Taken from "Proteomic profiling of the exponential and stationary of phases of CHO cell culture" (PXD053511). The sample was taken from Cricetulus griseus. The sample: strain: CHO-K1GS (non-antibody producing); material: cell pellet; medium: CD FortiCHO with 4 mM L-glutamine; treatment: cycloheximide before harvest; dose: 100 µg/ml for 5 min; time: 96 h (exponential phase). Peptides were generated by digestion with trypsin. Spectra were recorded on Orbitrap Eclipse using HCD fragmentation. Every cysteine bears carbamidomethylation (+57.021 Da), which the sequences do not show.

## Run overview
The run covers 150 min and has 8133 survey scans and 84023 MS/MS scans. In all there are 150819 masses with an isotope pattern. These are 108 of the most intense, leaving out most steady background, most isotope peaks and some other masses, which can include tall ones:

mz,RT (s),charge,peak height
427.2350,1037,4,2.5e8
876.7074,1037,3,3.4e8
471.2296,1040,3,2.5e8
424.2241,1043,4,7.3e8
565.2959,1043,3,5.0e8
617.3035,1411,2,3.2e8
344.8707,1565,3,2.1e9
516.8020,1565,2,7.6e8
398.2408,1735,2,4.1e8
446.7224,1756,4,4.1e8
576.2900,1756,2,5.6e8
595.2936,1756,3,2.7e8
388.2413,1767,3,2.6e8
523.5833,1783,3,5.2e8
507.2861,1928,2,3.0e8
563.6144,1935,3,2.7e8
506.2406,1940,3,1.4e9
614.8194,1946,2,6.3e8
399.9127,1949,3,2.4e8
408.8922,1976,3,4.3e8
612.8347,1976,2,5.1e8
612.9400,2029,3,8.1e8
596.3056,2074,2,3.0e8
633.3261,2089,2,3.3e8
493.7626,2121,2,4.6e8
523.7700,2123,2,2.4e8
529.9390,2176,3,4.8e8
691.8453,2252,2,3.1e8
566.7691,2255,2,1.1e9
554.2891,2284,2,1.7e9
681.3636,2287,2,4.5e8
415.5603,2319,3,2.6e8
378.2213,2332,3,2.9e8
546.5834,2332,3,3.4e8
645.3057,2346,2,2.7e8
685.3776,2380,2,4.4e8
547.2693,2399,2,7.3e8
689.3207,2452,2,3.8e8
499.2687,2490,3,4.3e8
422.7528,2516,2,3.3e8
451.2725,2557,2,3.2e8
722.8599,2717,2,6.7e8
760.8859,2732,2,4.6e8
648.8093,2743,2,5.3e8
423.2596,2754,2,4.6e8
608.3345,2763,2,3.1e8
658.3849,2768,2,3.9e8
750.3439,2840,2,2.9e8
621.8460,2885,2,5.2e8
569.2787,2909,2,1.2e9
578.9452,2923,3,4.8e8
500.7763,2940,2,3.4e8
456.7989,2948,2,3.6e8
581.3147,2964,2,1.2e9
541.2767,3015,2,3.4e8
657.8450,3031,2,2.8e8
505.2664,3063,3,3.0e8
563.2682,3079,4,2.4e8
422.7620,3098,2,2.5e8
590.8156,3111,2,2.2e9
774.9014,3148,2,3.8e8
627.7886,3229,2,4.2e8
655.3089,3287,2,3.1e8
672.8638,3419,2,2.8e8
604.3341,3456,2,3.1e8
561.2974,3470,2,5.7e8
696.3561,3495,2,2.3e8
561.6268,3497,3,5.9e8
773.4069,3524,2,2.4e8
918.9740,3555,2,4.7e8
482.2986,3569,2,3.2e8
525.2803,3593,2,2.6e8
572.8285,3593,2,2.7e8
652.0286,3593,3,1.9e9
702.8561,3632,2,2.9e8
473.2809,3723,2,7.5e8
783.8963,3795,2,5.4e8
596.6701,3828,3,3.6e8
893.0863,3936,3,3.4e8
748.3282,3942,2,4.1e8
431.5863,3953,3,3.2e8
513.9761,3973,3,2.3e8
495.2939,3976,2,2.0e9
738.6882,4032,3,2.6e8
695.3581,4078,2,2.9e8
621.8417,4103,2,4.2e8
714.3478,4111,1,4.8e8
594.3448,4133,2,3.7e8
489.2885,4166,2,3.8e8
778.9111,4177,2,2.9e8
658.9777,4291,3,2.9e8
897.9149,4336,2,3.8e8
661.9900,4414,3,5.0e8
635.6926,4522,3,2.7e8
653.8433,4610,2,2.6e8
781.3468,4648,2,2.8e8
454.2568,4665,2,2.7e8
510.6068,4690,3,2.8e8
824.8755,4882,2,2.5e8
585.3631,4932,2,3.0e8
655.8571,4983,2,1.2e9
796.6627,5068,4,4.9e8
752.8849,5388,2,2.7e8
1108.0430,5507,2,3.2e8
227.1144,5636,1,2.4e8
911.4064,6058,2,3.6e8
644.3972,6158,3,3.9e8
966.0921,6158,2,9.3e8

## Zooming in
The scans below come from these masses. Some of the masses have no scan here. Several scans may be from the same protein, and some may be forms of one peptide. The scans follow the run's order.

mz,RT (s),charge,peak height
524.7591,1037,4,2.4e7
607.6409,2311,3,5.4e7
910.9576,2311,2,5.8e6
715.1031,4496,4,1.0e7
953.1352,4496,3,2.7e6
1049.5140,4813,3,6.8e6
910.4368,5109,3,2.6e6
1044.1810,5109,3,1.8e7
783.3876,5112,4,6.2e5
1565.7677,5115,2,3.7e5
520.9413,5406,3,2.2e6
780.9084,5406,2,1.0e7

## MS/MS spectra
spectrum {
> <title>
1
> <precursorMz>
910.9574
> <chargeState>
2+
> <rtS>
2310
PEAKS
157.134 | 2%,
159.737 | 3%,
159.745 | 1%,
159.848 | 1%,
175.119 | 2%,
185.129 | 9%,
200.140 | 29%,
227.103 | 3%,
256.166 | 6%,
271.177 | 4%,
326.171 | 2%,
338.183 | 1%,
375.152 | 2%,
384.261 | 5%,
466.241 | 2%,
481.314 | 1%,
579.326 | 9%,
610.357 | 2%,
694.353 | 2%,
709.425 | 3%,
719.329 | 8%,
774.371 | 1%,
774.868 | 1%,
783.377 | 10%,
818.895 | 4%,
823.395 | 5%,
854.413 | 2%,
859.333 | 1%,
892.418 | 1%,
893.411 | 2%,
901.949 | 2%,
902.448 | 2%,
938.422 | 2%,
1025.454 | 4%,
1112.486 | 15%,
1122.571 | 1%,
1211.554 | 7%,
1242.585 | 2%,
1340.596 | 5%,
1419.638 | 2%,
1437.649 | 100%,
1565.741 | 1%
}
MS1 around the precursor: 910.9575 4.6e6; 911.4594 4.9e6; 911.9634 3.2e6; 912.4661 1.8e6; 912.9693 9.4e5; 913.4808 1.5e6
Proposed sequence: LAAKPEVSSDEDIQYR
Assignment confidence: 99%
Source protein: Trifunctional enzyme subunit alpha, mitochondrial (Hadha, G3GXQ3)
Peak identities:
  157.13 a2
  175.12 y1
  185.13 b2
  200.14 internal-AK
  227.10 internal-PE
  256.17 b3
  271.18 internal-AAK
  326.17 internal-PEV
  338.18 y2
  384.26 b4
  466.24 y3
  481.31 b5
  579.33 y4
  610.36 b6
  694.35 y5
  709.43 b7
  719.33 y12++
  774.37 y13-H2O++
  774.87 y13-NH3++
  783.38 y13++
  818.90 y14++
  823.40 y6
  854.41 y15++
  901.95 p-H2O++
  902.45 p-NH3++
  938.42 y7
  1025.45 y8
  1112.49 y9
  1211.55 y10
  1242.59 b12
  1340.60 y11
  1419.64 y12-H2O
  1437.65 y12
  1565.74 y13

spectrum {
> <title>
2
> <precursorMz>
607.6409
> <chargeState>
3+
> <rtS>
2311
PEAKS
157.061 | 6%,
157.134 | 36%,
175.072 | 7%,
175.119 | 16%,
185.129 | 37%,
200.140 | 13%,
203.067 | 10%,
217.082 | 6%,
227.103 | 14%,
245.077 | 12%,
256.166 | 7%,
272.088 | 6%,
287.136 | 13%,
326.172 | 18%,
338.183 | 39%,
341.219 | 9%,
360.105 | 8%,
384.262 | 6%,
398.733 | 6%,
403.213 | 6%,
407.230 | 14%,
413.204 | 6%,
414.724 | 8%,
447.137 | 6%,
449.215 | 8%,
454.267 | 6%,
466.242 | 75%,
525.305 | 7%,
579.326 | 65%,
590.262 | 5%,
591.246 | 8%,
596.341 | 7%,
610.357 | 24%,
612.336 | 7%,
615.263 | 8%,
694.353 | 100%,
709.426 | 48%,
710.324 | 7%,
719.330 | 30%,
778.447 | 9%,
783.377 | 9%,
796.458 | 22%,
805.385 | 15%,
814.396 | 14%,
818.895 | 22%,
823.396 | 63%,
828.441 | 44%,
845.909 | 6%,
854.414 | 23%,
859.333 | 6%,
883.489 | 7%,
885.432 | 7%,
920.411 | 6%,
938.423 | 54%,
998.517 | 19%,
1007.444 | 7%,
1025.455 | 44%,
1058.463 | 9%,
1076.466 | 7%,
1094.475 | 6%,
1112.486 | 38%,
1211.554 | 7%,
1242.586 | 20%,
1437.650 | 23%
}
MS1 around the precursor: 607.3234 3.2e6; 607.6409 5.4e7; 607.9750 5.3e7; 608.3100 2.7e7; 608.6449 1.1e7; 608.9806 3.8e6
The same neutral mass as scan 1, at another charge and at about the same time. Shared peaks include that scan's y8, y9, y10, y12, y12++, y13++, y14++ and y15++.
Proposed sequence: LAAKPEVSSDEDIQYR
Assignment confidence: 99%
Source protein: Trifunctional enzyme subunit alpha, mitochondrial (Hadha, G3GXQ3)
Peak identities:
  157.06 internal-SS-H2O
  157.13 a2
  175.07 internal-SS
  175.12 y1
  185.13 b2
  200.14 internal-AK
  203.07 internal-SD
  217.08 internal-DE-CO
  227.10 internal-PE
  245.08 internal-DE
  256.17 b3
  326.17 internal-PEV
  338.18 y2
  360.11 internal-DED
  384.26 b4
  398.73 b8++
  413.20 internal-PEVS
  447.14 internal-SDED
  449.22 y3-NH3
  454.27 internal-KPEV
  466.24 y3
  579.33 y4
  610.36 b6
  615.26 internal-PEVSSD
  694.35 y5
  709.43 b7
  710.32 y12-H2O++
  719.33 y12++
  778.45 b8-H2O
  783.38 y13++
  796.46 b8
  805.39 y6-H2O
  818.90 y14++
  823.40 y6
  845.91 y15-NH3++
  854.41 y15++
  883.49 b9
  920.41 y7-H2O
  938.42 y7
  998.52 b10
  1007.44 y8-H2O
  1025.46 y8
  1094.48 y9-H2O
  1112.49 y9
  1211.55 y10
  1242.59 b12
  1437.65 y12

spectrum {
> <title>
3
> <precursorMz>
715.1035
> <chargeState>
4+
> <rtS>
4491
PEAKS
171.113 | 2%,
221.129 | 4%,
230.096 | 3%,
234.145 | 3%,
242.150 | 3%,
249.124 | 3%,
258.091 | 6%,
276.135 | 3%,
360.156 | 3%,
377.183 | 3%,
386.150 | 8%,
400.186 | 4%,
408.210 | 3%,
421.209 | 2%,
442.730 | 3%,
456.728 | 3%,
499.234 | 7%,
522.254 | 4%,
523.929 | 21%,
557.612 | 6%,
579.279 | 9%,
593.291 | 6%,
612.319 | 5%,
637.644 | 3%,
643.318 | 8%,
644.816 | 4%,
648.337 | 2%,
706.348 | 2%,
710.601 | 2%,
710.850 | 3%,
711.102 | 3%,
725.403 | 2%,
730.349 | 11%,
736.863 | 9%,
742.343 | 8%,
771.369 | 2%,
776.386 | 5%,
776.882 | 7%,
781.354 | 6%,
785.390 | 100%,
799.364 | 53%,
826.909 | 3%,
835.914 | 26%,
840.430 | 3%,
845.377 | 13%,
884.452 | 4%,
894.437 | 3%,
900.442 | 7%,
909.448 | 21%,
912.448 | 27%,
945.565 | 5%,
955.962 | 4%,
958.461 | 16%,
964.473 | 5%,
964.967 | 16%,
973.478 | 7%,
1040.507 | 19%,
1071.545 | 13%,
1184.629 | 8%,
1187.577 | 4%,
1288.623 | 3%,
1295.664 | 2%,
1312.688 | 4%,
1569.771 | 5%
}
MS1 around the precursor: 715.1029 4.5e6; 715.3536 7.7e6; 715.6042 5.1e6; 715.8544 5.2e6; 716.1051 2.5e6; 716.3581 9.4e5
Proposed sequence: KYESAYGIQFTPCQLLLDHANSSSK
Assignment confidence: 99%
Source protein: Trifunctional enzyme subunit alpha, mitochondrial (Hadha, G3GXQ3)
Peak identities:
  171.11 internal-GI
  221.13 internal-FT-CO
  230.10 internal-PC-CO
  234.15 y2
  242.15 internal-IQ
  249.12 internal-FT
  258.09 internal-PC
  276.14 internal-QF
  377.18 internal-QFT
  386.15 internal-PCQ
  400.19 b7++
  408.21 y4
  421.21 b3
  456.73 b8++
  499.23 internal-PCQL
  522.25 y5
  523.93 y14+++
  557.61 y15+++
  579.28 b5
  593.29 y6
  612.32 internal-PCQLL
  644.82 b11++
  648.34 y12-NH3++
  710.60 p-H2O++++
  710.85 p-NH3++++
  711.10 p-NH3++++ M+1
  725.40 internal-PCQLLL
  730.35 y7
  736.86 y13++
  742.34 b6
  771.37 a7
  776.39 y14-H2O++
  776.88 y14-NH3++
  781.35 b7-H2O
  785.39 y14++
  799.36 b7
  826.91 y15-H2O++
  835.91 y15++
  845.38 y8
  884.45 a8
  894.44 b8-H2O
  900.44 y16-H2O++
  909.45 y16++
  912.45 b8
  958.46 y9
  964.47 y17-H2O++
  964.97 y17-NH3++
  973.48 y17++
  1040.51 b9
  1071.55 y10
  1184.63 y11
  1187.58 b10
  1288.62 b11
  1295.66 y12-NH3
  1312.69 y12
  1569.77 y14

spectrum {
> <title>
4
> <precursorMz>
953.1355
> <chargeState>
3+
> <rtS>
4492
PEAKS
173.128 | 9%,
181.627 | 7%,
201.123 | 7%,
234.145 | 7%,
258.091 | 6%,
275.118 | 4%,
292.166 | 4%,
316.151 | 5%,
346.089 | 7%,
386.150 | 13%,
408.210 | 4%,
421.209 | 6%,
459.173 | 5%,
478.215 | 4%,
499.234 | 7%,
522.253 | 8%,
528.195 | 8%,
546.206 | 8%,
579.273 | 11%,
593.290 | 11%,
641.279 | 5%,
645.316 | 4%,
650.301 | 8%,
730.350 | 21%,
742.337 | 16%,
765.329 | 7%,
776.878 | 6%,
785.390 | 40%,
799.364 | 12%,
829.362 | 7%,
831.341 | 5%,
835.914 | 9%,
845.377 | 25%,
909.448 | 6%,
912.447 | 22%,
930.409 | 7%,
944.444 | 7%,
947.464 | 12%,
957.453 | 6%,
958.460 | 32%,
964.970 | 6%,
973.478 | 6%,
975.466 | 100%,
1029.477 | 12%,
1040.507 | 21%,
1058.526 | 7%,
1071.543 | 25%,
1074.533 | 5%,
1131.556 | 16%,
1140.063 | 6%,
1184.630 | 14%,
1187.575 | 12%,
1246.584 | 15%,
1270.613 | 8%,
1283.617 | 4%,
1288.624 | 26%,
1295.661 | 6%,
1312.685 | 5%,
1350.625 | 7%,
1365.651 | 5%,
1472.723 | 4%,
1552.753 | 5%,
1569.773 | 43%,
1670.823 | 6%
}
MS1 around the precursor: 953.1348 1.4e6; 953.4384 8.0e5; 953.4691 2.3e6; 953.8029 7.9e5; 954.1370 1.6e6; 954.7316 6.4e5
Same neutral mass as scan 3, in a different charge state and at about the same time. The peaks in common include scan 3's y10, y11, y12, y14, y14++, y15++, y16++ and y17++.
Proposed sequence: KYESAYGIQFTPCQLLLDHANSSSK
Assignment confidence: 99%
Source protein: Trifunctional enzyme subunit alpha, mitochondrial (Hadha, G3GXQ3)
Peak identities:
  234.15 y2
  258.09 internal-PC
  292.17 b2
  386.15 internal-PCQ
  408.21 y4
  421.21 b3
  499.23 internal-PCQL
  522.25 y5
  579.27 b5
  593.29 y6
  730.35 y7
  742.34 b6
  776.88 y14-NH3++
  785.39 y14++
  799.36 b7
  835.91 y15++
  845.38 y8
  909.45 y16++
  912.45 b8
  947.46 p-NH3+++
  958.46 y9
  964.97 y17-NH3++
  973.48 y17++
  1040.51 b9
  1058.53 y19++
  1071.54 y10
  1131.56 y20-NH3++
  1140.06 y20++
  1184.63 y11
  1187.58 b10
  1270.61 b11-H2O
  1283.62 y23++
  1288.62 b11
  1295.66 y12-NH3
  1312.69 y12
  1472.72 y13
  1552.75 y14-NH3
  1569.77 y14
  1670.82 y15
Looks chimeric with: SLDDDLDGVPLDATEDSK, 2+, precursor 952.94. Ions: b2 201.12, b3 316.15, y4 478.22, b5 546.21, y6 650.30, y7 765.33, b8 831.34, b9 930.41, y9 975.47, y10 1074.53, y12 1246.58

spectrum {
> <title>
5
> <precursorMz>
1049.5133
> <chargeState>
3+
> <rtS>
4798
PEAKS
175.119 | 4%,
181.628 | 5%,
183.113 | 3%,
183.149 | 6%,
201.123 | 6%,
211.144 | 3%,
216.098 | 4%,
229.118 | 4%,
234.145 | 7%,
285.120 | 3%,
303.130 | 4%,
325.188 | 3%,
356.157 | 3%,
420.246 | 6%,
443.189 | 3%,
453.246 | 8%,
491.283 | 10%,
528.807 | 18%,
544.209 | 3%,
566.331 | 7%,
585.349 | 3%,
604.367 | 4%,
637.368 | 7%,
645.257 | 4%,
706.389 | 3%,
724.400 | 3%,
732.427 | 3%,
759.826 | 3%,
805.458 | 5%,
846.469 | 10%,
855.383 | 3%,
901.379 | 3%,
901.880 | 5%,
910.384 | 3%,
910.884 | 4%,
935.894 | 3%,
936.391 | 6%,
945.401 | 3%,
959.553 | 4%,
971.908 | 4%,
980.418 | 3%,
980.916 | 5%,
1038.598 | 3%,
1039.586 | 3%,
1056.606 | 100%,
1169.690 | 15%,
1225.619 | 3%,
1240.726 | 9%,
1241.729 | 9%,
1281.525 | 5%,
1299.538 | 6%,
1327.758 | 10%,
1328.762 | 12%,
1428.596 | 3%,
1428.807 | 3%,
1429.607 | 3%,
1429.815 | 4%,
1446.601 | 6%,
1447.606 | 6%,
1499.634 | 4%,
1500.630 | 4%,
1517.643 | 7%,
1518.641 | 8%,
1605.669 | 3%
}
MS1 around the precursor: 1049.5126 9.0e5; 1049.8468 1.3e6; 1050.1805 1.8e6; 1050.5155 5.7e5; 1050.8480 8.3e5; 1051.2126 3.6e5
Proposed sequence: EVEGM[Oxidation]TPEHCIFASNTSALPINQIASVSK
Assignment confidence: 99%
Source protein: Trifunctional enzyme subunit alpha, mitochondrial (Hadha, G3GXQ3)
Peak identities:
  183.15 internal-LP-CO
  201.12 a2
  211.14 internal-LP
  216.10 internal-NT
  229.12 b2
  234.15 y2
  285.12 internal-SNT-H2O
  303.13 internal-SNT
  325.19 internal-PIN
  420.25 y4
  453.25 internal-PINQ
  491.28 y5
  528.81 y10++
  544.21 b5-H2O
  566.33 internal-PINQI
  585.35 y11++
  604.37 y6
  637.37 internal-PINQIA
  645.26 b6-H2O
  706.39 y14-NH3++
  732.43 y7
  846.47 y8
  901.38 b16-H2O++
  901.88 b16-NH3++
  910.38 b16++
  910.88 b16++ M+1
  959.55 y9
  980.42 b18-H2O++
  980.92 b18-NH3++
  1038.60 y10-H2O
  1039.59 y10-NH3
  1056.61 y10
  1169.69 y11
  1240.73 y12
  1241.73 y12 M+1
  1281.53 b11-H2O
  1299.54 b11
  1327.76 y13
  1328.76 y13 M+1
  1428.60 b12-H2O
  1428.81 y14
  1429.61 b12-H2O M+1
  1429.82 y14 M+1
  1446.60 b12
  1447.61 b12 M+1
  1499.63 b13-H2O
  1500.63 b13-H2O M+1
  1517.64 b13
  1518.64 b13 M+1

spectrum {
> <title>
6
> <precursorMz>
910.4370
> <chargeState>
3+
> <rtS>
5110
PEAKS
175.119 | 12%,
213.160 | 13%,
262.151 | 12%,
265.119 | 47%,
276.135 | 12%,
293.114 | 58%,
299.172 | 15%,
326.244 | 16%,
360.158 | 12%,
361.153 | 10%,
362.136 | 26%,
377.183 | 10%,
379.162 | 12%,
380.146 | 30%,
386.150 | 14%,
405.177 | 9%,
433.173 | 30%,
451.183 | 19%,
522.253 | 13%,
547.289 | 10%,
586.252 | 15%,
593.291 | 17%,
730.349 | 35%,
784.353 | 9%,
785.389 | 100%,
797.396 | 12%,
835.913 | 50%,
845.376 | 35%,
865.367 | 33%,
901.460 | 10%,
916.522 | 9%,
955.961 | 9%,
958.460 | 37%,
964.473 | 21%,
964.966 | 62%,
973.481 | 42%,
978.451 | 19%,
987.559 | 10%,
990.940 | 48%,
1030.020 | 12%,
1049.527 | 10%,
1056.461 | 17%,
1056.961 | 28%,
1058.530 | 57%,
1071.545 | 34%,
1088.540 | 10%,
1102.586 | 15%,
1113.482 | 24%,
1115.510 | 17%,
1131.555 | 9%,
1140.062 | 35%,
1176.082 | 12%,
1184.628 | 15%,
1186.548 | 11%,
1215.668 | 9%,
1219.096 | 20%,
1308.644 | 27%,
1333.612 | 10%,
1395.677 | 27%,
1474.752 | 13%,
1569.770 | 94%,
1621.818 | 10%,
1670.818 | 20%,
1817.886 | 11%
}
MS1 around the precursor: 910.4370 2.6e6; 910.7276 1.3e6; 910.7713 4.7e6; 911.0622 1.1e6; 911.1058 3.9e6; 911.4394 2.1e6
Relative to scan 4, this peptide measures about 128.10 Da lighter. Recurring here: that scan's y11, y14, y14++, y15, y15++, y17++, y19++ and y20++. Moved by the same mass: scan 4's b3 to 293.11 (b2 here), b5 to 451.18 (b4 here), b8 to 784.35 (b7 here).
Proposed sequence: YESAYGIQFTPCQLLLDHANSSSK
Assignment confidence: 99%
Source protein: Trifunctional enzyme subunit alpha, mitochondrial (Hadha, G3GXQ3)
Peak identities:
  265.12 a2
  276.14 internal-QF
  293.11 b2
  299.17 internal-GIQ
  362.14 b3-H2O
  377.18 internal-QFT
  379.16 internal-SAYG
  380.15 b3
  386.15 internal-PCQ
  433.17 b4-H2O
  451.18 b4
  522.25 y5
  593.29 y6
  730.35 y7
  784.35 b7
  785.39 y14++
  835.91 y15++
  845.38 y8
  958.46 y9
  964.47 y17-H2O++
  964.97 y17-NH3++
  973.48 y17++
  1030.02 y18++
  1049.53 y19-H2O++
  1058.53 y19++
  1071.55 y10
  1131.56 y20-NH3++
  1140.06 y20++
  1184.63 y11
  1219.10 y22++
  1569.77 y14
  1670.82 y15
  1817.89 y16
Looks chimeric with: VGESMNMGNDFDVFAHIGNDTSESR, 3+, precursor 910.39. Ions: y1 175.12, y2 262.15, y8 865.37, y9 978.45, y10 1115.51, y11 1186.55, y12 1333.61

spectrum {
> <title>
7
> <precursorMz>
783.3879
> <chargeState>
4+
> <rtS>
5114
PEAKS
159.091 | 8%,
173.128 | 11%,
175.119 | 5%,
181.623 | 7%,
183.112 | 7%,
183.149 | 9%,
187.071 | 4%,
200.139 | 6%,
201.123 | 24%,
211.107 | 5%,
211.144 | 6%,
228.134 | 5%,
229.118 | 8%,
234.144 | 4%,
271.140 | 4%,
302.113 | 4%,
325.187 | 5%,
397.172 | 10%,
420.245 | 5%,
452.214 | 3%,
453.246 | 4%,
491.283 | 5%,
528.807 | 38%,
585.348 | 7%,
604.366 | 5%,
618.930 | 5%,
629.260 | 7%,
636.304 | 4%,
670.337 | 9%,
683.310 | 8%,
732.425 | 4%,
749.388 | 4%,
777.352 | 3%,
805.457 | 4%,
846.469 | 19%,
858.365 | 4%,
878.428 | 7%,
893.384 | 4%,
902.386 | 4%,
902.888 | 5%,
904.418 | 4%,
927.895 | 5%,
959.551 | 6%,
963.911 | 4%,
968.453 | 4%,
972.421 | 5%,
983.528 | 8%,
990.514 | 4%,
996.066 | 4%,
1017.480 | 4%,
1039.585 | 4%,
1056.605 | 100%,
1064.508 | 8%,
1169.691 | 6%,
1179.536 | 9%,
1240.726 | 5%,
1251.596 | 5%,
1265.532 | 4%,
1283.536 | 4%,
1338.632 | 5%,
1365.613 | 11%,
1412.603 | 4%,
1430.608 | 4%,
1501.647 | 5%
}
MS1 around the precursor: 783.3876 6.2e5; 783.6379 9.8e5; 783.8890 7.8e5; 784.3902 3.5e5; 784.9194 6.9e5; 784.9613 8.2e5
Relative to scan 5, the neutral mass is about 16.00 Da lighter. The peaks in common include scan 5's y7, y8, y9, y10, y10++, y11, y11++ and y12. Shifted by that mass, divided by the ion's charge: scan 5's b11 to 1283.54, b12 to 1430.61, b13 to 1501.65, b16++ to 902.39.
Proposed sequence: EVEGMTPEHCIFASNTSALPINQIASVSK
Assignment confidence: 99%
Source protein: Trifunctional enzyme subunit alpha, mitochondrial (Hadha, G3GXQ3)
Peak identities:
  183.15 internal-LP-CO
  187.07 internal-EG
  200.14 internal-IN-CO
  201.12 a2
  211.11 b2-H2O
  211.14 internal-LP
  228.13 internal-IN
  229.12 b2
  234.14 y2
  325.19 internal-PIN
  397.17 b4-H2O
  420.25 y4
  453.25 internal-PINQ
  491.28 y5
  528.81 y10++
  585.35 y11++
  604.37 y6
  629.26 b6-H2O
  732.43 y7
  846.47 y8
  893.38 b16-H2O++
  902.39 b16++
  902.89 b16++ M+1
  959.55 y9
  972.42 b18-H2O++
  1039.59 y10-NH3
  1056.61 y10
  1169.69 y11
  1240.73 y12
  1265.53 b11-H2O
  1283.54 b11
  1412.60 b12-H2O
  1430.61 b12
  1501.65 b13

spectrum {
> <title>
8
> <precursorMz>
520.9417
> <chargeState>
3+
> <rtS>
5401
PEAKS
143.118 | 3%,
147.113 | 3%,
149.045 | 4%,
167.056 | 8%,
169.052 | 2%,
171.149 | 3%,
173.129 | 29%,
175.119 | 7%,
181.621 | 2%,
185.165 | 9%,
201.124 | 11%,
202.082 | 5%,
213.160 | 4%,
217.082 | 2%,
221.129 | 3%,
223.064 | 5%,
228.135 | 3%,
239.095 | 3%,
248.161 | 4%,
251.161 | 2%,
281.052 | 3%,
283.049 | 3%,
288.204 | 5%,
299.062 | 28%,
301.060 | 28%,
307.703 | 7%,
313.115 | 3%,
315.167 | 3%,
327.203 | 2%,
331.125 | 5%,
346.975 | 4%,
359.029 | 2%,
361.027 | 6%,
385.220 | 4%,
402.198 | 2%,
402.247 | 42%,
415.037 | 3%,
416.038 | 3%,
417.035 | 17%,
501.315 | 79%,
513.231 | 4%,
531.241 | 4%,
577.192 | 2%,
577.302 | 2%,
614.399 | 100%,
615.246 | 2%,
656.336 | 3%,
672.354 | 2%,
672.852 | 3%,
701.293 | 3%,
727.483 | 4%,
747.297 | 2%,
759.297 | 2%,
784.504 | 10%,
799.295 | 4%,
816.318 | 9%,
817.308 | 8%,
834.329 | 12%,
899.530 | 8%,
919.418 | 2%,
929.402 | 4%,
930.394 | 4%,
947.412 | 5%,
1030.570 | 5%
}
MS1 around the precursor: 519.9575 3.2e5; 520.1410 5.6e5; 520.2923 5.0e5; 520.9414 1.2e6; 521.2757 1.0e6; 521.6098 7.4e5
Proposed sequence: SLNSEMDGILVNLR
Assignment confidence: 99%
Source protein: Trifunctional enzyme subunit alpha, mitochondrial (Hadha, G3GXQ3)
Peak identities:
  173.13 a2
  175.12 y1
  185.17 internal-LV-CO
  201.12 b2
  202.08 internal-NS
  213.16 internal-LV
  217.08 internal-SE
  228.14 internal-LN
  251.16 y4++
  288.20 y2
  307.70 y5++
  313.12 internal-NSE-H2O
  315.17 b3
  327.20 internal-LVN
  331.13 internal-NSE
  385.22 y3-NH3
  402.20 b4
  402.25 y3
  501.32 y4
  513.23 b5-H2O
  531.24 b5
  614.40 y5
  727.48 y6
  759.30 b7-H2O
  784.50 y7
  816.32 b8-H2O
  817.31 b8-NH3
  834.33 b8
  899.53 y8
  919.42 a9
  929.40 b9-H2O
  930.39 b9-NH3
  947.41 b9
  1030.57 y9

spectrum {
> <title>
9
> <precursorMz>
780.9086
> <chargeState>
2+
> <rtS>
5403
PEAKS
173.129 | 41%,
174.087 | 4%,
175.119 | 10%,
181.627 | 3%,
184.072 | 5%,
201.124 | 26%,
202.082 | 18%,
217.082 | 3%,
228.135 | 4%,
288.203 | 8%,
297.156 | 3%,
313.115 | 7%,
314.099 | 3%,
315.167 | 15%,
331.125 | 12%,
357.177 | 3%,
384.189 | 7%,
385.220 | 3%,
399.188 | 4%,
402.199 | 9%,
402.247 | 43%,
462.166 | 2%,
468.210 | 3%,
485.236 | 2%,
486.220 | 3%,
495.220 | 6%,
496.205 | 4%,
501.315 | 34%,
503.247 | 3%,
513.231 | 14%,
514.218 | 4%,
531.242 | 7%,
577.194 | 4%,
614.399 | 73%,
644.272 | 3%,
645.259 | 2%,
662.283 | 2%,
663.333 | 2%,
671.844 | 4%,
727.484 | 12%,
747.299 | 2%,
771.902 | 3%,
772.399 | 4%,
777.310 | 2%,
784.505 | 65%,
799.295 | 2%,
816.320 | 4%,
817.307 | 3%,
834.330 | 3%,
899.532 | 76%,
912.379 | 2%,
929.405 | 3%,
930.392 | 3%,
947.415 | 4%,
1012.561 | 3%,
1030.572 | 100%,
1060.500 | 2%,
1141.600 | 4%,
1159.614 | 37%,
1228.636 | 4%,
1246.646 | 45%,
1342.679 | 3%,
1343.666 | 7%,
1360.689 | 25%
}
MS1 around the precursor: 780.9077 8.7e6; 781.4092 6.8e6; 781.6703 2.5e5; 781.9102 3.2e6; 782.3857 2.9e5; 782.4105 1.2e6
Same neutral mass as scan 8, in a different charge state and at about the same time. Shared peaks include that scan's y2, y3, y4, y5, y6, y7, y8 and y9.
Proposed sequence: SLNSEMDGILVNLR
Assignment confidence: 99%
Source protein: Trifunctional enzyme subunit alpha, mitochondrial (Hadha, G3GXQ3)
Peak identities:
  173.13 a2
  174.09 internal-NS-CO
  175.12 y1
  184.07 internal-NS-H2O
  201.12 b2
  202.08 internal-NS
  217.08 internal-SE
  228.14 internal-LN
  288.20 y2
  297.16 b3-H2O
  313.12 internal-NSE-H2O
  315.17 b3
  331.13 internal-NSE
  384.19 b4-H2O
  385.22 y3-NH3
  402.20 b4
  402.25 y3
  462.17 internal-NSEM
  501.32 y4
  503.25 a5
  513.23 b5-H2O
  514.22 b5-NH3
  531.24 b5
  614.40 y5
  644.27 b6-H2O
  645.26 b6-NH3
  662.28 b6
  671.84 y12-H2O++
  727.48 y6
  771.90 p-H2O++
  772.40 p-NH3++
  777.31 b7
  784.51 y7
  816.32 b8-H2O
  817.31 b8-NH3
  834.33 b8
  899.53 y8
  929.41 b9-H2O
  930.39 b9-NH3
  947.42 b9
  1012.56 y9-H2O
  1030.57 y9
  1060.50 b10
  1141.60 y10-H2O
  1159.61 y10
  1228.64 y11-H2O
  1246.65 y11
  1342.68 y12-H2O
  1343.67 y12-NH3
  1360.69 y12

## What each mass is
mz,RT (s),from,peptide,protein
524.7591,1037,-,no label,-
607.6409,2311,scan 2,LAAKPEVSSDEDIQYR,Hadha
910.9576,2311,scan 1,LAAKPEVSSDEDIQYR,Hadha
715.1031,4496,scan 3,KYESAYGIQFTPCQLLLDHANSSSK,Hadha
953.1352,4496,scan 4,KYESAYGIQFTPCQLLLDHANSSSK,Hadha
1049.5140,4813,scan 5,EVEGM[Oxidation]TPEHCIFASNTSALPINQIASVSK,Hadha
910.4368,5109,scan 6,YESAYGIQFTPCQLLLDHANSSSK,Hadha
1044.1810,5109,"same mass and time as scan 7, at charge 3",EVEGMTPEHCIFASNTSALPINQIASVSK,Hadha
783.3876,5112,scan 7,EVEGMTPEHCIFASNTSALPINQIASVSK,Hadha
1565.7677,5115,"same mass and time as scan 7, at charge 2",EVEGMTPEHCIFASNTSALPINQIASVSK,Hadha
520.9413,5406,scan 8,SLNSEMDGILVNLR,Hadha
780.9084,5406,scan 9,SLNSEMDGILVNLR,Hadha

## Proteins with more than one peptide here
- Scans 1, 2, 3, 4, 5, 6, 7, 8 and 9: 5 peptides of Trifunctional enzyme subunit alpha, mitochondrial (Hadha, G3GXQ3). These scans cover residues 461-489, 647-676 and 735-759 of its 763 residues.